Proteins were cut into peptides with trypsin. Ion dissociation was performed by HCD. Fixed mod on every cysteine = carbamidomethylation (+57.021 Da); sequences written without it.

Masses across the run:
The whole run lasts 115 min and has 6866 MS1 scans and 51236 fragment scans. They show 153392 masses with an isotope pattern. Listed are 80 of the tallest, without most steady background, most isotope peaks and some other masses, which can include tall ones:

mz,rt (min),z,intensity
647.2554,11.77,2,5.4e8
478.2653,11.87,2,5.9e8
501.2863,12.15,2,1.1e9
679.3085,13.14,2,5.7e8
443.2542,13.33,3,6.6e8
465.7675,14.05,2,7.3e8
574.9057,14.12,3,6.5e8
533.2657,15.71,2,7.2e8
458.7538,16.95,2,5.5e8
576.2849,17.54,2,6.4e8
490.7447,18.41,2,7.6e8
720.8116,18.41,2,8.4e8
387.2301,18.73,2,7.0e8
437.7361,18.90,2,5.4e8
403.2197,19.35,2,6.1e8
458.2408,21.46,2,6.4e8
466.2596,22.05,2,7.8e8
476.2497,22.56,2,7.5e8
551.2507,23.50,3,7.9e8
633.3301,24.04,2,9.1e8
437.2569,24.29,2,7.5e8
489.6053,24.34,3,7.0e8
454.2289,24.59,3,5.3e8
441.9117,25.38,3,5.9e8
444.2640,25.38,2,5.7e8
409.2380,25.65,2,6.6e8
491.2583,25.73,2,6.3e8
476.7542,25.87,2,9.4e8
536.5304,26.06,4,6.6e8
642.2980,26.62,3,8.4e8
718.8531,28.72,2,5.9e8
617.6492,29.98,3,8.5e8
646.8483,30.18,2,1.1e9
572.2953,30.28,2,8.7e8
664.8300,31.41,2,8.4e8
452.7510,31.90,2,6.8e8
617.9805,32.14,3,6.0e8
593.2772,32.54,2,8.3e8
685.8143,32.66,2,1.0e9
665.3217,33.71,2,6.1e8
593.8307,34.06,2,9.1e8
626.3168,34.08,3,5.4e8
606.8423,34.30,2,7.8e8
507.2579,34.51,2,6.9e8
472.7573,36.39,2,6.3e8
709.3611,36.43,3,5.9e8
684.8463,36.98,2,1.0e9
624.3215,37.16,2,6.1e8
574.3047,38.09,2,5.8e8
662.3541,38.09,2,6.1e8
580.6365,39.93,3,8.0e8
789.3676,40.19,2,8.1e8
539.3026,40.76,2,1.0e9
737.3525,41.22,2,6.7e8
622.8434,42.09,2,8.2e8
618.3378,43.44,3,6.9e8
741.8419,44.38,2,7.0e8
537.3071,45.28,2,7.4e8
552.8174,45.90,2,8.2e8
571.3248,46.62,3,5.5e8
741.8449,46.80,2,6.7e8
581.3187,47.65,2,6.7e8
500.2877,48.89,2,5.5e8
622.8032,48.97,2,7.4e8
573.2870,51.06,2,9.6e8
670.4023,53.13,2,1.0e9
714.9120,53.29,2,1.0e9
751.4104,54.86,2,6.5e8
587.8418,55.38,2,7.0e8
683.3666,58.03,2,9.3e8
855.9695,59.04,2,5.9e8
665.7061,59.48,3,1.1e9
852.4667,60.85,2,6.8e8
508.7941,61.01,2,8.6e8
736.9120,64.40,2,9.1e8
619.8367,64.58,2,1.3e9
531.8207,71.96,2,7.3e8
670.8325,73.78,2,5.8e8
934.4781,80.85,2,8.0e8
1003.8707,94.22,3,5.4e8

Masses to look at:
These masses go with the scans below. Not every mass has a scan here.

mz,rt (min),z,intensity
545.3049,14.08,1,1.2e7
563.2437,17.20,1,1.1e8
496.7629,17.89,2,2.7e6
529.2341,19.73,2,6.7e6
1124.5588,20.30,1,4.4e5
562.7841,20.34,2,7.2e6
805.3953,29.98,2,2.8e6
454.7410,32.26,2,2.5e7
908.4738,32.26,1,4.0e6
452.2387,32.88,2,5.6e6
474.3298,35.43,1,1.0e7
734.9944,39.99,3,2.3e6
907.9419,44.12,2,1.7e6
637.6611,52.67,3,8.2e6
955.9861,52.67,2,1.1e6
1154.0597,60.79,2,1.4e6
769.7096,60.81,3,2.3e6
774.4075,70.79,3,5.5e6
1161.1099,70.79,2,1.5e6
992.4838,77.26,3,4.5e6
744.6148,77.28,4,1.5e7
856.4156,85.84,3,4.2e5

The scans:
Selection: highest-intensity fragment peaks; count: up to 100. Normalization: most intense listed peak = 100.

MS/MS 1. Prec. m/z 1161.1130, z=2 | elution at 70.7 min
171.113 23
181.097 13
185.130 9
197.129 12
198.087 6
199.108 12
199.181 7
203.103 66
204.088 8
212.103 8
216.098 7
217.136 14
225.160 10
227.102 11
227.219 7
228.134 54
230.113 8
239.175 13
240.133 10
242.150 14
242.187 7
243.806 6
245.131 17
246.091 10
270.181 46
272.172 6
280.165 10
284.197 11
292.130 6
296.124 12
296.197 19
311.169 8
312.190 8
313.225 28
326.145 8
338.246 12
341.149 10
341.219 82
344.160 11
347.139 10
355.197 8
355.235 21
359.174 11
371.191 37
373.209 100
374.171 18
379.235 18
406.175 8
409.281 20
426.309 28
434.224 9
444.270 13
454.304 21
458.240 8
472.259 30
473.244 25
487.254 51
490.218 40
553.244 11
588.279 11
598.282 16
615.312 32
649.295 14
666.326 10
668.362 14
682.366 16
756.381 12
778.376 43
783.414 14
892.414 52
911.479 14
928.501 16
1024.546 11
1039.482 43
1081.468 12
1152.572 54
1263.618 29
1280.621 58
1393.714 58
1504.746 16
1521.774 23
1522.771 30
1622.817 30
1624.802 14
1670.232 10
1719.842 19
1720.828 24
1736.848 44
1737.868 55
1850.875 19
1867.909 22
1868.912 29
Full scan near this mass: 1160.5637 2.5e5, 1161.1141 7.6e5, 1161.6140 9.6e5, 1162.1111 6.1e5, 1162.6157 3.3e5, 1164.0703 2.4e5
Peak assignments:
171.113	b2
185.130	internal AL
198.087	internal NT-H2O
199.108	internal PE-CO
212.103	internal NP
216.098	internal NT
217.136	internal LM-CO
227.102	internal PE
228.134	internal GVA
230.113	internal TQ
242.150	internal QI
242.187	a3
245.131	internal LM
246.091	internal MN
270.181	b3
284.197	internal VAL
292.130	internal YQ
313.225	a4
326.145	internal NTQ-H2O
341.149	internal NPE
341.219	b4
344.160	internal NTQ
347.139	internal MNT
355.197	y3-H2O
355.235	internal IQL
359.174	internal LMN
373.209	y3
406.175	internal NYQ
426.309	a5
454.304	b5
487.254	y4
553.244	internal FNYQ
598.282	y5-NH3
615.312	y5
682.366	b7-NH3
778.376	y6
783.414	b8-NH3
892.414	y7
911.479	b9-NH3
928.501	b9
1024.546	b10-NH3
1039.482	y8
1152.572	y9
1263.618	y10-NH3
1280.621	y10
1393.714	y11
1504.746	y12-NH3
1521.774	y12
1522.771	y12 13C
1622.817	y13
1719.842	y14-NH3
1736.848	y14
1850.875	y15-NH3
1867.909	y15
1868.912	y15 13C
First choice: IGVALMNTQIQLFNYQNPEK (probable, 90%)

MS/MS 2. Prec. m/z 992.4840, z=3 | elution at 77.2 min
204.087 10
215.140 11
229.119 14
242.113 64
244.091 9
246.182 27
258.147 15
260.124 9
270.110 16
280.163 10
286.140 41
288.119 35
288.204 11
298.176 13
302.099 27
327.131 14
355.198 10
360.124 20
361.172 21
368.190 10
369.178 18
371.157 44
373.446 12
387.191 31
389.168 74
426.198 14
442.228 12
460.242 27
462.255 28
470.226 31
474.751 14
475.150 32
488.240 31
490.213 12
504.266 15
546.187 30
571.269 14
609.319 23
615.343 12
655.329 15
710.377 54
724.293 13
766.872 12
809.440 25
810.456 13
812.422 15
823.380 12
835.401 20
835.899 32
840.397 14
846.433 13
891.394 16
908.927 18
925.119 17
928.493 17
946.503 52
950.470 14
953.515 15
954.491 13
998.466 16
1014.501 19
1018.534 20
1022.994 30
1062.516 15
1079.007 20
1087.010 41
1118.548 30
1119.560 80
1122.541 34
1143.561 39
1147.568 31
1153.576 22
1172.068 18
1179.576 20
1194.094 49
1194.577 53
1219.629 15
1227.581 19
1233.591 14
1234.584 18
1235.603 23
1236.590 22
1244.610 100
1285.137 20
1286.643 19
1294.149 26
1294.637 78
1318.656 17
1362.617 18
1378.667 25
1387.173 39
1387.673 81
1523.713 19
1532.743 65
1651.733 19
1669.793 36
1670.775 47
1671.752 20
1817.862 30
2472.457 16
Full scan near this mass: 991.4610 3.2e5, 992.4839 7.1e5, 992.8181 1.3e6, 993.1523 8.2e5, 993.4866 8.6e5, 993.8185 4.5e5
Peak assignments:
215.140	internal TL
229.119	internal EV
242.113	b3-H2O
246.182	y2
260.124	b3
270.110	internal TGE-H2O
286.140	internal GEV
288.119	internal TGE
302.099	internal EDG
361.172	a4
371.157	b4-H2O
387.191	internal TGEV
389.168	b4
460.242	a5
462.255	y4
470.226	b5-H2O
488.240	b5
571.269	b6-H2O
609.319	y5
710.377	y6
766.872	y14 2+
809.440	y7
835.401	y15 2+
835.899	y15 2+ 13C
908.927	y16 2+
925.119	y25 3+
928.493	y8-H2O
946.503	y8
1087.010	y19 2+
1118.548	y10
1143.561	y20 2+
1194.094	y21 2+
1233.591	y11
1234.584	y11 13C
1235.603	y22-H2O 2+
1244.610	y22 2+
1285.137	y23-H2O 2+
1294.149	y23 2+
1362.617	y12
1378.667	y25-NH3 2+
1387.173	y25 2+
1387.673	y25 2+ 13C
1532.743	y14
1669.793	y15
First choice: TTGEVTTLENLFHGLEDGDHVTFSEVK (confident, 99%)

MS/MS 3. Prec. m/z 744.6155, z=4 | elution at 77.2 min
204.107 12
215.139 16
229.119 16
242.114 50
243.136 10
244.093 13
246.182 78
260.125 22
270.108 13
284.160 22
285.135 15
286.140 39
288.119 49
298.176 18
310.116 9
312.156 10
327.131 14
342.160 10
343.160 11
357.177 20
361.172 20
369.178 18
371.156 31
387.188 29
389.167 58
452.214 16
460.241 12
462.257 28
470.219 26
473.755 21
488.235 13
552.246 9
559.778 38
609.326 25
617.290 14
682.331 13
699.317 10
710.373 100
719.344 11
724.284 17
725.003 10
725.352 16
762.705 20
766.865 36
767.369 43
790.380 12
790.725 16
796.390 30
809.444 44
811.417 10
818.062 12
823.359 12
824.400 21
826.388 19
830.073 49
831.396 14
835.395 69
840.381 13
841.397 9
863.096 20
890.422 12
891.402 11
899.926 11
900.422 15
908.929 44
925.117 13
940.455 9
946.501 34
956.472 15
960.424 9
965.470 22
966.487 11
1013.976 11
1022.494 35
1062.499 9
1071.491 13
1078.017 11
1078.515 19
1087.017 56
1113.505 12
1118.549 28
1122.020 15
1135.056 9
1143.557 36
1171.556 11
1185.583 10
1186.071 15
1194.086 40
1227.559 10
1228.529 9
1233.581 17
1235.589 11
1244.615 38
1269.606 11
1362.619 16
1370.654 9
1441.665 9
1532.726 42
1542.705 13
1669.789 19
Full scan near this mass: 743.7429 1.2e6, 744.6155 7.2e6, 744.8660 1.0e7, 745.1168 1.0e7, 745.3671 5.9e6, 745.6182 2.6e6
The same neutral mass as scan 2, at another charge and at about the same time. Recurring here: that scan's y15, y15 2+, y16 2+, y19 2+, y20 2+, y21 2+, y22 2+ and y25 3+.
Peak assignments:
215.139	internal TL
229.119	internal EV
242.114	b3-H2O
243.136	internal LE
244.093	internal EN
246.182	y2
260.125	b3
270.108	internal TGE-H2O
285.135	internal FH
286.140	internal GEV
288.119	internal TGE
310.116	internal GDH
357.177	internal LEN
361.172	a4
371.156	b4-H2O
387.188	internal TGEV
389.167	b4
460.241	a5
462.257	y4
473.755	y8 2+
488.235	b5
559.778	y10 2+
609.326	y5
617.290	y11 2+
710.373	y6
762.705	y20 3+
766.865	y14 2+
767.369	y14 2+ 13C
796.390	y21 3+
809.444	y7
826.388	y15-H2O 2+
830.073	y22 3+
835.395	y15 2+
863.096	y23 3+
899.926	y16-H2O 2+
900.422	y16-NH3 2+
908.929	y16 2+
925.117	y25 3+
946.501	y8
956.472	y17-H2O 2+
965.470	y17 2+
1013.976	y18-NH3 2+
1022.494	y18 2+
1078.017	y19-H2O 2+
1078.515	y19-H2O 2+ 13C
1087.017	y19 2+
1118.549	y10
1143.557	y20 2+
1194.086	y21 2+
1233.581	y11
1235.589	y22-H2O 2+
1244.615	y22 2+
1362.619	y12
1532.726	y14
1669.789	y15
First choice: TTGEVTTLENLFHGLEDGDHVTFSEVK (confident, 99%)

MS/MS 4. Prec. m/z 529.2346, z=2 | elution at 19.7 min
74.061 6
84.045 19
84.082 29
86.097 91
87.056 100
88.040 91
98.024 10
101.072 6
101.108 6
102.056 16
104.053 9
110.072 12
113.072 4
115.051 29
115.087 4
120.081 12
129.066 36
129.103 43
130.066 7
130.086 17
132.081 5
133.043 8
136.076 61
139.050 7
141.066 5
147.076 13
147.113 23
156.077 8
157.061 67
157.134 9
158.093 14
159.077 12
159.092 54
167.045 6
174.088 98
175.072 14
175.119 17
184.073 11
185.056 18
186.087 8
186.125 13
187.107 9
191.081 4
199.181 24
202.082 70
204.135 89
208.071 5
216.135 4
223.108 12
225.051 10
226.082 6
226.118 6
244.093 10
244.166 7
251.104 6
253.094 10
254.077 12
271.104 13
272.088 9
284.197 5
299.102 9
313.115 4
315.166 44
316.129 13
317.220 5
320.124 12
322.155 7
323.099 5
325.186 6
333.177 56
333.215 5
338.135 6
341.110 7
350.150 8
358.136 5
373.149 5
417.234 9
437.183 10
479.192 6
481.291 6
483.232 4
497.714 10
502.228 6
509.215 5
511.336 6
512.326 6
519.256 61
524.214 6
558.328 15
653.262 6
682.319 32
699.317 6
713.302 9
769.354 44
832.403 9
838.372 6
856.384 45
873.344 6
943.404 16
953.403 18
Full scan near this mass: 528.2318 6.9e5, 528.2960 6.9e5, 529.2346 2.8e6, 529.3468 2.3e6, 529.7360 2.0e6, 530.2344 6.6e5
Peak assignments:
84.045	imm E-H2O
84.082	imm K-NH3
87.056	a1
101.108	imm K
102.056	imm E
129.103	y1-H2O
130.086	y1-NH3
136.076	imm Y
147.076	internal SS-CO
147.113	y1
157.061	internal SS-H2O
159.092	imm W
174.088	a2
175.072	internal SS
184.073	b2-H2O
185.056	b2-NH3
186.125	y2-H2O
187.107	y2-NH3
202.082	b2
204.135	y2
223.108	internal SY-CO
251.104	internal SY
271.104	b3-H2O
272.088	b3-NH3
315.166	y3-H2O
316.129	internal WE
320.124	internal SSY-H2O
322.155	internal YW-CO
333.177	y3
338.135	internal SSY
350.150	internal YW
358.136	b4-H2O
373.149	internal WEG
437.183	internal SYW
479.192	internal YWE
502.228	y4-NH3
519.256	y4
524.214	internal SSYW
682.319	y5
769.354	y6
838.372	y7-H2O
856.384	y7
First choice: NSSSYWEGK (confident, 99%)

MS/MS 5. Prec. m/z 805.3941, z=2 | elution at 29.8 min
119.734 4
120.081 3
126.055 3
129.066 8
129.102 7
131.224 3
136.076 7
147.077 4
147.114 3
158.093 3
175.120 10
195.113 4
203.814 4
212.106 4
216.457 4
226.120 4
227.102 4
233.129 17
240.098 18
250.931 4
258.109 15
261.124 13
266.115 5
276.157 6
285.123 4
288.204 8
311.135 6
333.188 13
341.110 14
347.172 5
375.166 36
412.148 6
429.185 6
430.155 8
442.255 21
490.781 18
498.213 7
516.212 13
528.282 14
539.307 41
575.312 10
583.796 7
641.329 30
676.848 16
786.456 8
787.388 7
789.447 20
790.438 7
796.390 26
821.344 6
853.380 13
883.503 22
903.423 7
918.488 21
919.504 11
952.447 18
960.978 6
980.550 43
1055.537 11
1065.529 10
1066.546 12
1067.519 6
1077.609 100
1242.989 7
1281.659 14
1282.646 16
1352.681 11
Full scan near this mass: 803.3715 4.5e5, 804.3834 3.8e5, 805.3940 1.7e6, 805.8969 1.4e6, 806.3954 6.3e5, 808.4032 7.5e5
Peak assignments:
158.093	y1-NH3
175.120	y1
240.098	b2-H2O
258.109	b2
311.135	b3-H2O
333.188	y3
528.282	y9 2+
575.312	y5
583.796	y10-H2O 2+
641.329	y11 2+
676.848	y12 2+
789.447	y7
796.390	prec-H2O 2+
821.344	b7
918.488	y8
1055.537	y9
1281.659	y11
1352.681	y12
First choice: EQAPEHETLLEASR (confident, 99%)

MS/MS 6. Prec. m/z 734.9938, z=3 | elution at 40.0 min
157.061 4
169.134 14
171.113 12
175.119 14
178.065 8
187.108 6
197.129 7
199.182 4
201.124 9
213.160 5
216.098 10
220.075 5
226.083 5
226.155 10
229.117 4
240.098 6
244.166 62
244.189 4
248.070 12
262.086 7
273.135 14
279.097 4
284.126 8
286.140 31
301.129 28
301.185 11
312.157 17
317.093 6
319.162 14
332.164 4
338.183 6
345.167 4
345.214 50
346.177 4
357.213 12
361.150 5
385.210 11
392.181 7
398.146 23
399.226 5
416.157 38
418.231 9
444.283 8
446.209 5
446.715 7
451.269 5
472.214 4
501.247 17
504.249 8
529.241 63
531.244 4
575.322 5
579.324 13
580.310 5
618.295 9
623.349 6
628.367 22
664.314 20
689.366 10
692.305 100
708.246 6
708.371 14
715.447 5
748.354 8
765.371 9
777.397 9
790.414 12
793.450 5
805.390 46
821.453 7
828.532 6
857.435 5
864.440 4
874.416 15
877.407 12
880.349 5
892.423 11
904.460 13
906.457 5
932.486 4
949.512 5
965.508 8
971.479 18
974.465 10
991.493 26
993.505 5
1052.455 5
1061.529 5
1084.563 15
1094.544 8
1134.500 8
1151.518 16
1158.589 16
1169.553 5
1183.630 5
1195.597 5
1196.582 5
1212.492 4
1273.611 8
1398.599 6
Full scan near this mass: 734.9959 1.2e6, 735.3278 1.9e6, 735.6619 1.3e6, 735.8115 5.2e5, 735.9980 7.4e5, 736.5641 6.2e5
Peak assignments:
201.124	internal IS
216.098	internal NT
220.075	internal SC-CO
226.155	y2-H2O
229.117	internal DI
244.166	y2
248.070	internal SC
273.135	a2
279.097	internal YD
301.129	b2
332.164	internal MVT
345.214	y3
392.181	internal YDI
398.146	b3-H2O
416.157	b3
444.283	y4
446.209	internal TNMV
446.715	b7 2+
501.247	a4
529.241	b4
575.322	y5
664.314	a5
689.366	y6
692.305	b5
777.397	a6
790.414	y7
805.390	b6
874.416	b7-H2O
880.349	b14 2+
892.423	b7
904.460	y8
974.465	y9-NH3
991.493	y9
1052.455	b8
1134.500	y10-NH3
1151.518	y10
1212.492	b9
First choice: HYDIYISCCSNTNMVTPK (confident, 99%)
Another precursor seems to contribute: AAMTEGDAVITAYR, 2+, precursor 734.86. Ions: y1 175.119, y2 338.183, y5 623.349, y9 965.508, y10 1094.544, y11 1195.597

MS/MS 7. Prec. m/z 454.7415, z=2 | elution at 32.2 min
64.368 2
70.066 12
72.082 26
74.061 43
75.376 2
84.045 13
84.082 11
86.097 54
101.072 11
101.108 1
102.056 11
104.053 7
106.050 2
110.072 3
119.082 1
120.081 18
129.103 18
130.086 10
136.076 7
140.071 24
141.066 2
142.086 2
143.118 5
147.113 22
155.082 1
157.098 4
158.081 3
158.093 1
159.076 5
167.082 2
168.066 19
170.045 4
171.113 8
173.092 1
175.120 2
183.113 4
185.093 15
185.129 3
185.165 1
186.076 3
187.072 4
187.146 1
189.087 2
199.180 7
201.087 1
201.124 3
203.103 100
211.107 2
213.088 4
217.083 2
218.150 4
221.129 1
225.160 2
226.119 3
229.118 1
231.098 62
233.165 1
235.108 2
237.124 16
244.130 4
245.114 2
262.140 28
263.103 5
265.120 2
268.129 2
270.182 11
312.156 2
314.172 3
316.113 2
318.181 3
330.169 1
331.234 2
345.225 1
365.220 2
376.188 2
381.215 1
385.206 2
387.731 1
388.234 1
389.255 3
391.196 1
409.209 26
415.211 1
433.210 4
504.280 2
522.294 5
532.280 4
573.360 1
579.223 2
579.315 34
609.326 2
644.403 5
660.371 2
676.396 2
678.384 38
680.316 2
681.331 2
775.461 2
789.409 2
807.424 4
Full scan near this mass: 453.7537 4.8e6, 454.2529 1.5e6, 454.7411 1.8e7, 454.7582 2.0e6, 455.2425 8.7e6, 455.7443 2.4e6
Peak assignments:
72.082	imm V
74.061	a1
84.045	imm E-H2O
84.082	imm K-NH3
86.097	imm L/I
101.108	imm K
102.056	imm E
120.081	imm F
129.103	y1-H2O
130.086	y1-NH3
143.118	internal GL-CO
147.113	y1
157.098	internal VG
171.113	internal GL
201.124	internal EV-CO
203.103	a2
211.107	internal EV-H2O
213.088	b2-H2O
229.118	internal EV
231.098	b2
235.108	internal FD-CO
244.130	y2-H2O
245.114	y2-NH3
262.140	y2
263.103	internal FD
270.182	internal VGL
312.156	b3-H2O
318.181	internal GLF
330.169	b3
376.188	internal LFD
391.196	y3-H2O
409.209	y3
433.210	internal GLFD
504.280	y4-H2O
522.294	y4
579.315	y5
660.371	y6-H2O
678.384	y6
789.409	y7-H2O
807.424	y7
First choice: TEVGLFDK (confident, 99%)

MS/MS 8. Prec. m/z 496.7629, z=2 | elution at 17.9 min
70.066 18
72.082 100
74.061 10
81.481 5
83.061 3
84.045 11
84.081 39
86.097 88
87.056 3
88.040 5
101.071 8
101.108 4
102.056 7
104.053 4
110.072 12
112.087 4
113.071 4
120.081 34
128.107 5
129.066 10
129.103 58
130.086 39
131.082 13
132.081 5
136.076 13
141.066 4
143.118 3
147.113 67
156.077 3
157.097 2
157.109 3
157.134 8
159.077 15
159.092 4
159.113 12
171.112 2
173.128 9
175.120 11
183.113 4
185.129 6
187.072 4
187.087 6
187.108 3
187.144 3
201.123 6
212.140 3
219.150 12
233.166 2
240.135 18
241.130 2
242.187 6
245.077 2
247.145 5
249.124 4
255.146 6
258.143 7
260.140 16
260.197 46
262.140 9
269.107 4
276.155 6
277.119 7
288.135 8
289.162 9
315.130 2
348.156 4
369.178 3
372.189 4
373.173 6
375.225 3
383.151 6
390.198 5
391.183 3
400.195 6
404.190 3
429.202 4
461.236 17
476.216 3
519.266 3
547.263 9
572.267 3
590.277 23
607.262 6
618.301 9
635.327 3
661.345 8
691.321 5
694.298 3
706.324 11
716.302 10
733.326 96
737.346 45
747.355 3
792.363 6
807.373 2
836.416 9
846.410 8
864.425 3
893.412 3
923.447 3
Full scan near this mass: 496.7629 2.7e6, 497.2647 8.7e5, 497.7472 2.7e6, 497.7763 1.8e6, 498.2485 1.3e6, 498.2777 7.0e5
Peak assignments:
84.045	imm E-H2O
84.081	imm K-NH3
86.097	imm L/I
87.056	imm N
88.040	imm D
101.108	imm K
102.056	imm E
112.087	imm R-NH3
120.081	imm F
129.103	y1-H2O
130.086	y1-NH3
147.113	y1
242.187	y2-H2O
260.197	y2
375.225	y3
400.195	b3
519.266	a4
547.263	b4
618.301	b5
716.302	b6-NH3
733.326	b6
836.416	y7
846.410	b7
First choice: RENFADLK (confident, 99%)
Another precursor seems to contribute: ASVFEAQDK, 2+, precursor 497.75. Ions: b2 159.077, b3 258.143, y2 262.140, y3 390.198, y4 461.236, y5 590.277, y6 737.346, y8 923.447

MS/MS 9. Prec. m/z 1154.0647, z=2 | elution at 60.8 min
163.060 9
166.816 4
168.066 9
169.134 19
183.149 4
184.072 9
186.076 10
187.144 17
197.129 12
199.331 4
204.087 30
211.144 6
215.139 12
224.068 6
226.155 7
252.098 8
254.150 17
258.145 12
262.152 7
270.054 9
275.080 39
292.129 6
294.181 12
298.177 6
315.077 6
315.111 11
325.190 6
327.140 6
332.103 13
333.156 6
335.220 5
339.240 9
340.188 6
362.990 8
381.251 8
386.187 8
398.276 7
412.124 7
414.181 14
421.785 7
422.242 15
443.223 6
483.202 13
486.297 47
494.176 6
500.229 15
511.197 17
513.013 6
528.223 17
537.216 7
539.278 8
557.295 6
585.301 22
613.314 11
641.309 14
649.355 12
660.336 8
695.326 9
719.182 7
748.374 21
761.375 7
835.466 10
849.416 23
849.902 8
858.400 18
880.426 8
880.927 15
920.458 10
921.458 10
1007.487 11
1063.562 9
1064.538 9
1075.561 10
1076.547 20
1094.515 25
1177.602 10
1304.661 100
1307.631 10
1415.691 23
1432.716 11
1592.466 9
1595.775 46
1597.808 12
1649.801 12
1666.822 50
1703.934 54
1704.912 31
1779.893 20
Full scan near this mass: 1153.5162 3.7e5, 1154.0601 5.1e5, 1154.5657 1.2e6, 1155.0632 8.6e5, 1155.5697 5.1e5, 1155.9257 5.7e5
Peak assignments:
169.134	internal PV-CO
183.149	internal PL-CO
197.129	internal PV
211.144	internal PL
254.150	internal GPV
275.080	b2
292.129	internal YQ
294.181	y2
298.177	internal PLS
315.077	b3-NH3
315.111	internal CGP
332.103	b3
381.251	internal PVIA
412.124	b4-NH3
414.181	internal CGPV
422.242	y3
500.229	a5
511.197	b5-NH3
528.223	b5
557.295	internal PLSSAT
585.301	y4
613.314	a6
641.309	b6
695.326	b7-NH3
748.374	y5
849.416	y6
920.458	y7
921.458	y7 13C
1007.487	y8
1094.515	y9
1304.661	y11
1415.691	y12-NH3
1432.716	y12
1595.775	y13
1649.801	y14-NH3
1666.822	y14
1779.893	y15
First choice: NCGPVIAYQPLSSATYYQFK (confident, 99%)

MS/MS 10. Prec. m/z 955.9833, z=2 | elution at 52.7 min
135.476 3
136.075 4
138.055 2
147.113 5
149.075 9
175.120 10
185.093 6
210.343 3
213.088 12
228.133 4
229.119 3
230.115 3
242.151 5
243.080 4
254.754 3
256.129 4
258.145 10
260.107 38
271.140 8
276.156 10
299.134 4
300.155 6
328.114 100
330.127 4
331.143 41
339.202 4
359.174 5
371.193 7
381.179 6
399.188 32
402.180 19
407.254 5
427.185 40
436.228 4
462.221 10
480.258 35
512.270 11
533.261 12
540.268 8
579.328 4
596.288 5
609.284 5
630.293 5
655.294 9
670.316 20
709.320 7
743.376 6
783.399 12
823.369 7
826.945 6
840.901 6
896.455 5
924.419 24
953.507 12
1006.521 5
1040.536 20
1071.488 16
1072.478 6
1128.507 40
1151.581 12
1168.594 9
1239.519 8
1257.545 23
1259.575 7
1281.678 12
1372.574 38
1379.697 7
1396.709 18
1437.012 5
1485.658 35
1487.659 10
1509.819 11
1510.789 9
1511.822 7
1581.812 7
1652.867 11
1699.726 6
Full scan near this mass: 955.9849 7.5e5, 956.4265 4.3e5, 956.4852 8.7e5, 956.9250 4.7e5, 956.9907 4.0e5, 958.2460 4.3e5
Peak assignments:
147.113	y1
243.080	b2-NH3
258.145	y2-H2O
260.107	b2
271.140	internal QAA
276.156	y2
300.155	internal ALD
331.143	b3
371.193	internal AALD
402.180	b4
462.221	y4
533.261	y5
630.293	b6
670.316	y6
743.376	b7
783.399	y7
953.507	y9
1040.536	y10
1151.581	y11-NH3
1168.594	y11
1281.678	y12
1379.697	y13-NH3
1396.709	y13
First choice: MQAALDLQSGILHAADEK (probable, 90%)

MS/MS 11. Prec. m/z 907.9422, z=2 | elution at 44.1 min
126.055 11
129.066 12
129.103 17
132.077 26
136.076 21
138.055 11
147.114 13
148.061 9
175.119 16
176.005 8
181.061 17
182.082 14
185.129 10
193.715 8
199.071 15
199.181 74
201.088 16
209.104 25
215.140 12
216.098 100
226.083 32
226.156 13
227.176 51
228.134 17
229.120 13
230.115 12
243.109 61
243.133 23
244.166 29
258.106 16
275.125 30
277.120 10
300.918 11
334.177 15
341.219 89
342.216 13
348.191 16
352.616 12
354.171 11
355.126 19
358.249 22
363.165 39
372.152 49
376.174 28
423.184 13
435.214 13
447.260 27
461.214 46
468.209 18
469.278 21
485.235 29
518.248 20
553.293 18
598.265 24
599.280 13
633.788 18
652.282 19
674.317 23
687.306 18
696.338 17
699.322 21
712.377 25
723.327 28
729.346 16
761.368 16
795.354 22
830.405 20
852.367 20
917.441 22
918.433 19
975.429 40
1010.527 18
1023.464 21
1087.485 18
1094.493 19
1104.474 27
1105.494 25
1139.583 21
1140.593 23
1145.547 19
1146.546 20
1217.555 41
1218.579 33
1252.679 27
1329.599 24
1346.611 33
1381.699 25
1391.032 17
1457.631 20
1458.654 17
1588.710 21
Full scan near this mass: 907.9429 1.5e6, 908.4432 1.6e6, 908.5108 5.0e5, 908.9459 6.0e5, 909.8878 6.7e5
Peak assignments:
136.076	imm Y
182.082	y1
199.181	a2
227.176	b2
341.219	b3
372.152	internal NQE
376.174	internal THH
461.214	y4
469.278	b4
485.235	internal LNQE
699.322	y6
975.429	y8
1104.474	y9
1217.555	y10
1346.611	y11
1457.631	y12-NH3
1588.710	y13
First choice: LLNQELEFETHHAAY (confident, 99%)

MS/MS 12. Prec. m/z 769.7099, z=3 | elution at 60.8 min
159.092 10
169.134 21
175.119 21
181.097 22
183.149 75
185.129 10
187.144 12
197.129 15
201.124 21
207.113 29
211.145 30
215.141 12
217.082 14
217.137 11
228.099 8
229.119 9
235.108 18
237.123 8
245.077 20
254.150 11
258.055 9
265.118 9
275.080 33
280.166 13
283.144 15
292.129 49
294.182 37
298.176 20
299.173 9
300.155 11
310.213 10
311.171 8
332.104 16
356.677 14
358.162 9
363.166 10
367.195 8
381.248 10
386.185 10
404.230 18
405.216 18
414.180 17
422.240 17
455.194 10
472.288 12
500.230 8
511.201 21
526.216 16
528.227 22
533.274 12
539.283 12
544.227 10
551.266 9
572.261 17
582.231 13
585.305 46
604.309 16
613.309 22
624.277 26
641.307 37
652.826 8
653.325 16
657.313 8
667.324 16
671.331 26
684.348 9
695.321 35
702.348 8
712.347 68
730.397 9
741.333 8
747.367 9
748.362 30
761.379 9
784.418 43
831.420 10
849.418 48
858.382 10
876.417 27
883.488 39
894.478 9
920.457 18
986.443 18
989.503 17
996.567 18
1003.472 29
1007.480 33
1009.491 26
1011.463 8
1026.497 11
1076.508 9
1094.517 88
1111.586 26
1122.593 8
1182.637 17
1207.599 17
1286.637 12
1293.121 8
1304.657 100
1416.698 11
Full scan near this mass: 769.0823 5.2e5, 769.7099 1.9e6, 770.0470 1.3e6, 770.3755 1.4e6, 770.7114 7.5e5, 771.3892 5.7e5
Same neutral mass as scan 9, in a different charge state and at about the same time. Recurring here: scan 9's y3, y4, y5, y6, y7, y8, y9 and y11.
Peak assignments:
169.134	internal PV-CO
183.149	internal PL-CO
185.129	internal IA
197.129	internal PV
201.124	internal LS
207.113	internal AY-CO
211.145	internal PL
235.108	internal AY
237.123	internal TY-CO
254.150	internal GPV
258.055	b2-NH3
265.118	internal TY
275.080	b2
280.166	internal PLS-H2O
292.129	internal YQ
294.182	y2
298.176	internal PLS
310.213	internal PVI
332.104	b3
363.166	internal AYQ
381.248	internal PVIA
404.230	y3-H2O
405.216	y3-NH3
414.180	internal CGPV
422.240	y3
455.194	internal YYQ
500.230	a5
511.201	b5-NH3
528.227	b5
585.305	y4
604.309	y10 2+
624.277	b6-NH3
641.307	b6
652.826	y11 2+
684.348	a7
695.321	b7-NH3
712.347	b7
748.362	y5
849.418	y6
858.382	b8-NH3
920.457	y7
986.443	b9-NH3
1003.472	b9
1007.480	y8
1076.508	y9-H2O
1094.517	y9
1207.599	y10
1286.637	y11-H2O
1304.657	y11
First choice: NCGPVIAYQPLSSATYYQFK (confident, 99%)

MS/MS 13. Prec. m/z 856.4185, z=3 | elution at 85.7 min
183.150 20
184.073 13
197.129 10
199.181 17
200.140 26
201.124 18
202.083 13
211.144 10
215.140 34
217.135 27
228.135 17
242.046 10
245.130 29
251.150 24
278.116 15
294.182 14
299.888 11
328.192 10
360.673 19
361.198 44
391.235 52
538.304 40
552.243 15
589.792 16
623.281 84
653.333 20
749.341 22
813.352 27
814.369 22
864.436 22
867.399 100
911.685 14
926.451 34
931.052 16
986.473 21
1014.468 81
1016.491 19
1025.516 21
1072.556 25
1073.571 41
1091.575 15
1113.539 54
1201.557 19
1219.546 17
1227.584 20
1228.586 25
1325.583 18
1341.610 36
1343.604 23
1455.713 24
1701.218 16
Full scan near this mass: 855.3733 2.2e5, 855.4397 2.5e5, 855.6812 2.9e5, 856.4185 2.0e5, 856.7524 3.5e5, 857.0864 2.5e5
Peak assignments:
184.073	internal NS-H2O
200.140	internal LN-CO
202.083	internal NS
217.135	internal PF-CO
228.135	internal LN
245.130	internal PF
251.150	b2
294.182	y2
360.673	b7 2+
391.235	y3
538.304	y4
552.243	b5
623.281	b6
653.333	y5
813.352	y6
867.399	b8
926.451	y7
986.473	a9
1014.468	b9
1025.516	y8
1113.539	b10
1227.584	y10
1228.586	y10 13C
1341.610	y11
First choice: HLEGDAPFFVLNSDVICDFPFK (confident, 99%)

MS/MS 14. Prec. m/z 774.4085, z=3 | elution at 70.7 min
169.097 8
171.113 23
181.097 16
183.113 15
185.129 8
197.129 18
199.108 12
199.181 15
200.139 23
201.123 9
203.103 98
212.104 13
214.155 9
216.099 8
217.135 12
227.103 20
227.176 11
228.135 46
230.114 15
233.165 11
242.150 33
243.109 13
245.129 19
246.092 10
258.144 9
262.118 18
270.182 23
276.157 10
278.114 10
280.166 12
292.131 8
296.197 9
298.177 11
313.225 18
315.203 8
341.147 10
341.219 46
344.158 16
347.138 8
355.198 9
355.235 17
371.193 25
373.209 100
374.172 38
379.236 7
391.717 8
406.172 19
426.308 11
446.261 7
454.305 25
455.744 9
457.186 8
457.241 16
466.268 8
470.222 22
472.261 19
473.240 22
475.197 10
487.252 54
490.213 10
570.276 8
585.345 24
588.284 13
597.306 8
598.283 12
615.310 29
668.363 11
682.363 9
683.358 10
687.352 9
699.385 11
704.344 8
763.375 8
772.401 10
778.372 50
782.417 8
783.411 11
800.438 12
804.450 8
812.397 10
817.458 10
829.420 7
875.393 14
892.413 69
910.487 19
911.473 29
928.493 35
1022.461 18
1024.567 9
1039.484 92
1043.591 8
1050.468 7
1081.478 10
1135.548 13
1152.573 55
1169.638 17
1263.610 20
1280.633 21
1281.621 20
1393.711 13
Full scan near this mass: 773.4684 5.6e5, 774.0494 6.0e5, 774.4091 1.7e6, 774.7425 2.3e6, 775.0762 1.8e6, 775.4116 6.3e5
The same neutral mass as scan 1, at another charge and at about the same time. Shared peaks include scan 1's y4, y5, y6, y7, y8, y9, y10 and y11.
Peak assignments:
171.113	b2
185.129	internal AL
199.108	internal PE-CO
212.104	internal NP
214.155	internal QI-CO
216.099	internal NT
227.103	internal PE
228.135	internal GVA
230.114	internal TQ
242.150	internal QI
243.109	internal QN
246.092	internal MN
258.144	y2-H2O
262.118	internal FN
270.182	b3
276.157	y2
278.114	internal NY
292.131	internal YQ
313.225	a4
341.147	internal NPE
341.219	b4
344.158	internal NTQ
347.138	internal MNT
355.198	y3-H2O
355.235	internal IQL
373.209	y3
406.172	internal NYQ
426.308	a5
454.305	b5
457.241	internal NTQI
470.222	y4-NH3
475.197	internal MNTQ
487.252	y4
585.345	b6
597.306	y5-H2O
598.283	y5-NH3
615.310	y5
682.363	b7-NH3
699.385	b7
778.372	y6
782.417	b8-H2O
783.411	b8-NH3
800.438	b8
875.393	y7-NH3
892.413	y7
910.487	b9-H2O
911.473	b9-NH3
928.493	b9
1022.461	y8-NH3
1039.484	y8
1135.548	y9-NH3
1152.573	y9
1169.638	b11
1263.610	y10-NH3
1280.633	y10
1393.711	y11
First choice: IGVALMNTQIQLFNYQNPEK (confident, 99%)

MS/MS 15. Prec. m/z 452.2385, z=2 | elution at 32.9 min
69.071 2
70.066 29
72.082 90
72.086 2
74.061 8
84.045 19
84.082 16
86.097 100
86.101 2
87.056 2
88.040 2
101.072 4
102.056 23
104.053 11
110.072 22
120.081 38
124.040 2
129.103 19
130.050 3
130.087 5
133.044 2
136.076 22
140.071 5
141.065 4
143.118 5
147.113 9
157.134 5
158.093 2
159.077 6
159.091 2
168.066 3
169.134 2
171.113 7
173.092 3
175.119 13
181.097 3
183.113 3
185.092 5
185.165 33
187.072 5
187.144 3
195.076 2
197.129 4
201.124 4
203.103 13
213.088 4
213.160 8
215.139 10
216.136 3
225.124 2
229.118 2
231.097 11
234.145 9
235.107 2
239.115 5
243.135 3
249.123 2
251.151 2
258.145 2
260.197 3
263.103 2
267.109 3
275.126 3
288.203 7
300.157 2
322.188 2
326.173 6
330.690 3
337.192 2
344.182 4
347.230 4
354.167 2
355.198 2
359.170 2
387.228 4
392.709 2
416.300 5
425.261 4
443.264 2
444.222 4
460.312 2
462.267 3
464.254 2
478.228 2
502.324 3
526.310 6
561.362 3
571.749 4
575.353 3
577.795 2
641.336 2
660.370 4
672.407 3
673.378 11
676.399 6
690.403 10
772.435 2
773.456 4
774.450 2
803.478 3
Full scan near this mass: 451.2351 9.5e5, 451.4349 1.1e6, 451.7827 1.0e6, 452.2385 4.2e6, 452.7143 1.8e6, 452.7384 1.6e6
Peak assignments:
74.061	a1
84.045	imm E-H2O
86.097	imm L/I
102.056	imm E
110.072	imm H
120.081	imm F
158.093	y1-NH3
175.119	y1
203.103	a2
213.088	b2-H2O
231.097	b2
288.203	y2
337.192	y5 2+
392.709	y6-H2O 2+
425.261	y3
526.310	y4
673.378	y5
First choice: TEFTHLR (likely, 65%)

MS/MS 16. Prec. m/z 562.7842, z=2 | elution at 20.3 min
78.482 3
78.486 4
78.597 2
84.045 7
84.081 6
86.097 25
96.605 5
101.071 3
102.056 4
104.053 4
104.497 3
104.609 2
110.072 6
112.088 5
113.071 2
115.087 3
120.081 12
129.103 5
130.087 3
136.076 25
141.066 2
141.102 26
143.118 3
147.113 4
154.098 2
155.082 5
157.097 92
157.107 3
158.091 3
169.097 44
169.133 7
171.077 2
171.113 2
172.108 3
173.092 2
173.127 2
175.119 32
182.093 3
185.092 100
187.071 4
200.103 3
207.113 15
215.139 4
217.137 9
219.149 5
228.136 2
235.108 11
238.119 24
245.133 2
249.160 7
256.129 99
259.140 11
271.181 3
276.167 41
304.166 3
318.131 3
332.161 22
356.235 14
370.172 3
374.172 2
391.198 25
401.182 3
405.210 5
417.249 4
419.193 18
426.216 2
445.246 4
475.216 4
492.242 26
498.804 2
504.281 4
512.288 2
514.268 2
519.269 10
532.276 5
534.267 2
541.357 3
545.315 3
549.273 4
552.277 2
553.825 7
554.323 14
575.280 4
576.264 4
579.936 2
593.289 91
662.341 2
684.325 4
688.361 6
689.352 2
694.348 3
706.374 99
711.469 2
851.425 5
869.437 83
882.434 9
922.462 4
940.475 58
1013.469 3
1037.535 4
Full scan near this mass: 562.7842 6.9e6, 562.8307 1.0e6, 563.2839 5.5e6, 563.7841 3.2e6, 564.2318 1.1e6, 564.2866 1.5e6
Peak assignments:
84.045	imm E-H2O
86.097	imm L/I
102.056	imm E
112.088	imm R-NH3
136.076	imm Y
141.102	internal PA-CO
157.097	a2
157.107	y1-H2O
158.091	y1-NH3
169.097	internal PA
175.119	y1
185.092	b2
207.113	internal AY-CO
215.139	internal LT
228.136	a3
235.108	internal AY
238.119	b3-H2O
256.129	b3
259.140	y2-NH3
276.167	y2
318.131	internal TSE
332.161	internal PAY
391.198	a4
401.182	b4-H2O
405.210	y3
419.193	b4
426.216	y7-H2O 2+
445.246	internal PAYL
475.216	y4-NH3
492.242	y4
504.281	a5
514.268	b5-H2O
519.269	y9 2+
532.276	b5
575.280	y5-H2O
576.264	y5-NH3
593.289	y5
688.361	y6-H2O
689.352	y6-NH3
706.374	y6
851.425	y7-H2O
869.437	y7
922.462	y8-H2O
940.475	y8
1037.535	y9
First choice: SPAYLTSETR (confident, 99%)

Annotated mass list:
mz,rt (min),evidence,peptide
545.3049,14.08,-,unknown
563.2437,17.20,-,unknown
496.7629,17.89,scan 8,RENFADLK
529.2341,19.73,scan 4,NSSSYWEGK
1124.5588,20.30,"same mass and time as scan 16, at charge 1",SPAYLTSETR
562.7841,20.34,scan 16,SPAYLTSETR
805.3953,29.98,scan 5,EQAPEHETLLEASR
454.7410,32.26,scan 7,TEVGLFDK
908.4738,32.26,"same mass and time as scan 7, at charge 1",TEVGLFDK
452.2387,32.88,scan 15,TEFTHLR (uncertain)
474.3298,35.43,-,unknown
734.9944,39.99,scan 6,HYDIYISCCSNTNMVTPK
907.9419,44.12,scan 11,LLNQELEFETHHAAY
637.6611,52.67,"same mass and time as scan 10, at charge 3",MQAALDLQSGILHAADEK
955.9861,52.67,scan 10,MQAALDLQSGILHAADEK
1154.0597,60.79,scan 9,NCGPVIAYQPLSSATYYQFK
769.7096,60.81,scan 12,NCGPVIAYQPLSSATYYQFK
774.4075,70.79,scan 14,IGVALMNTQIQLFNYQNPEK
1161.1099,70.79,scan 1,IGVALMNTQIQLFNYQNPEK
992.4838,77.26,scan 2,TTGEVTTLENLFHGLEDGDHVTFSEVK
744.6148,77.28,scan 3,TTGEVTTLENLFHGLEDGDHVTFSEVK
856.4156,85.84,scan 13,HLEGDAPFFVLNSDVICDFPFK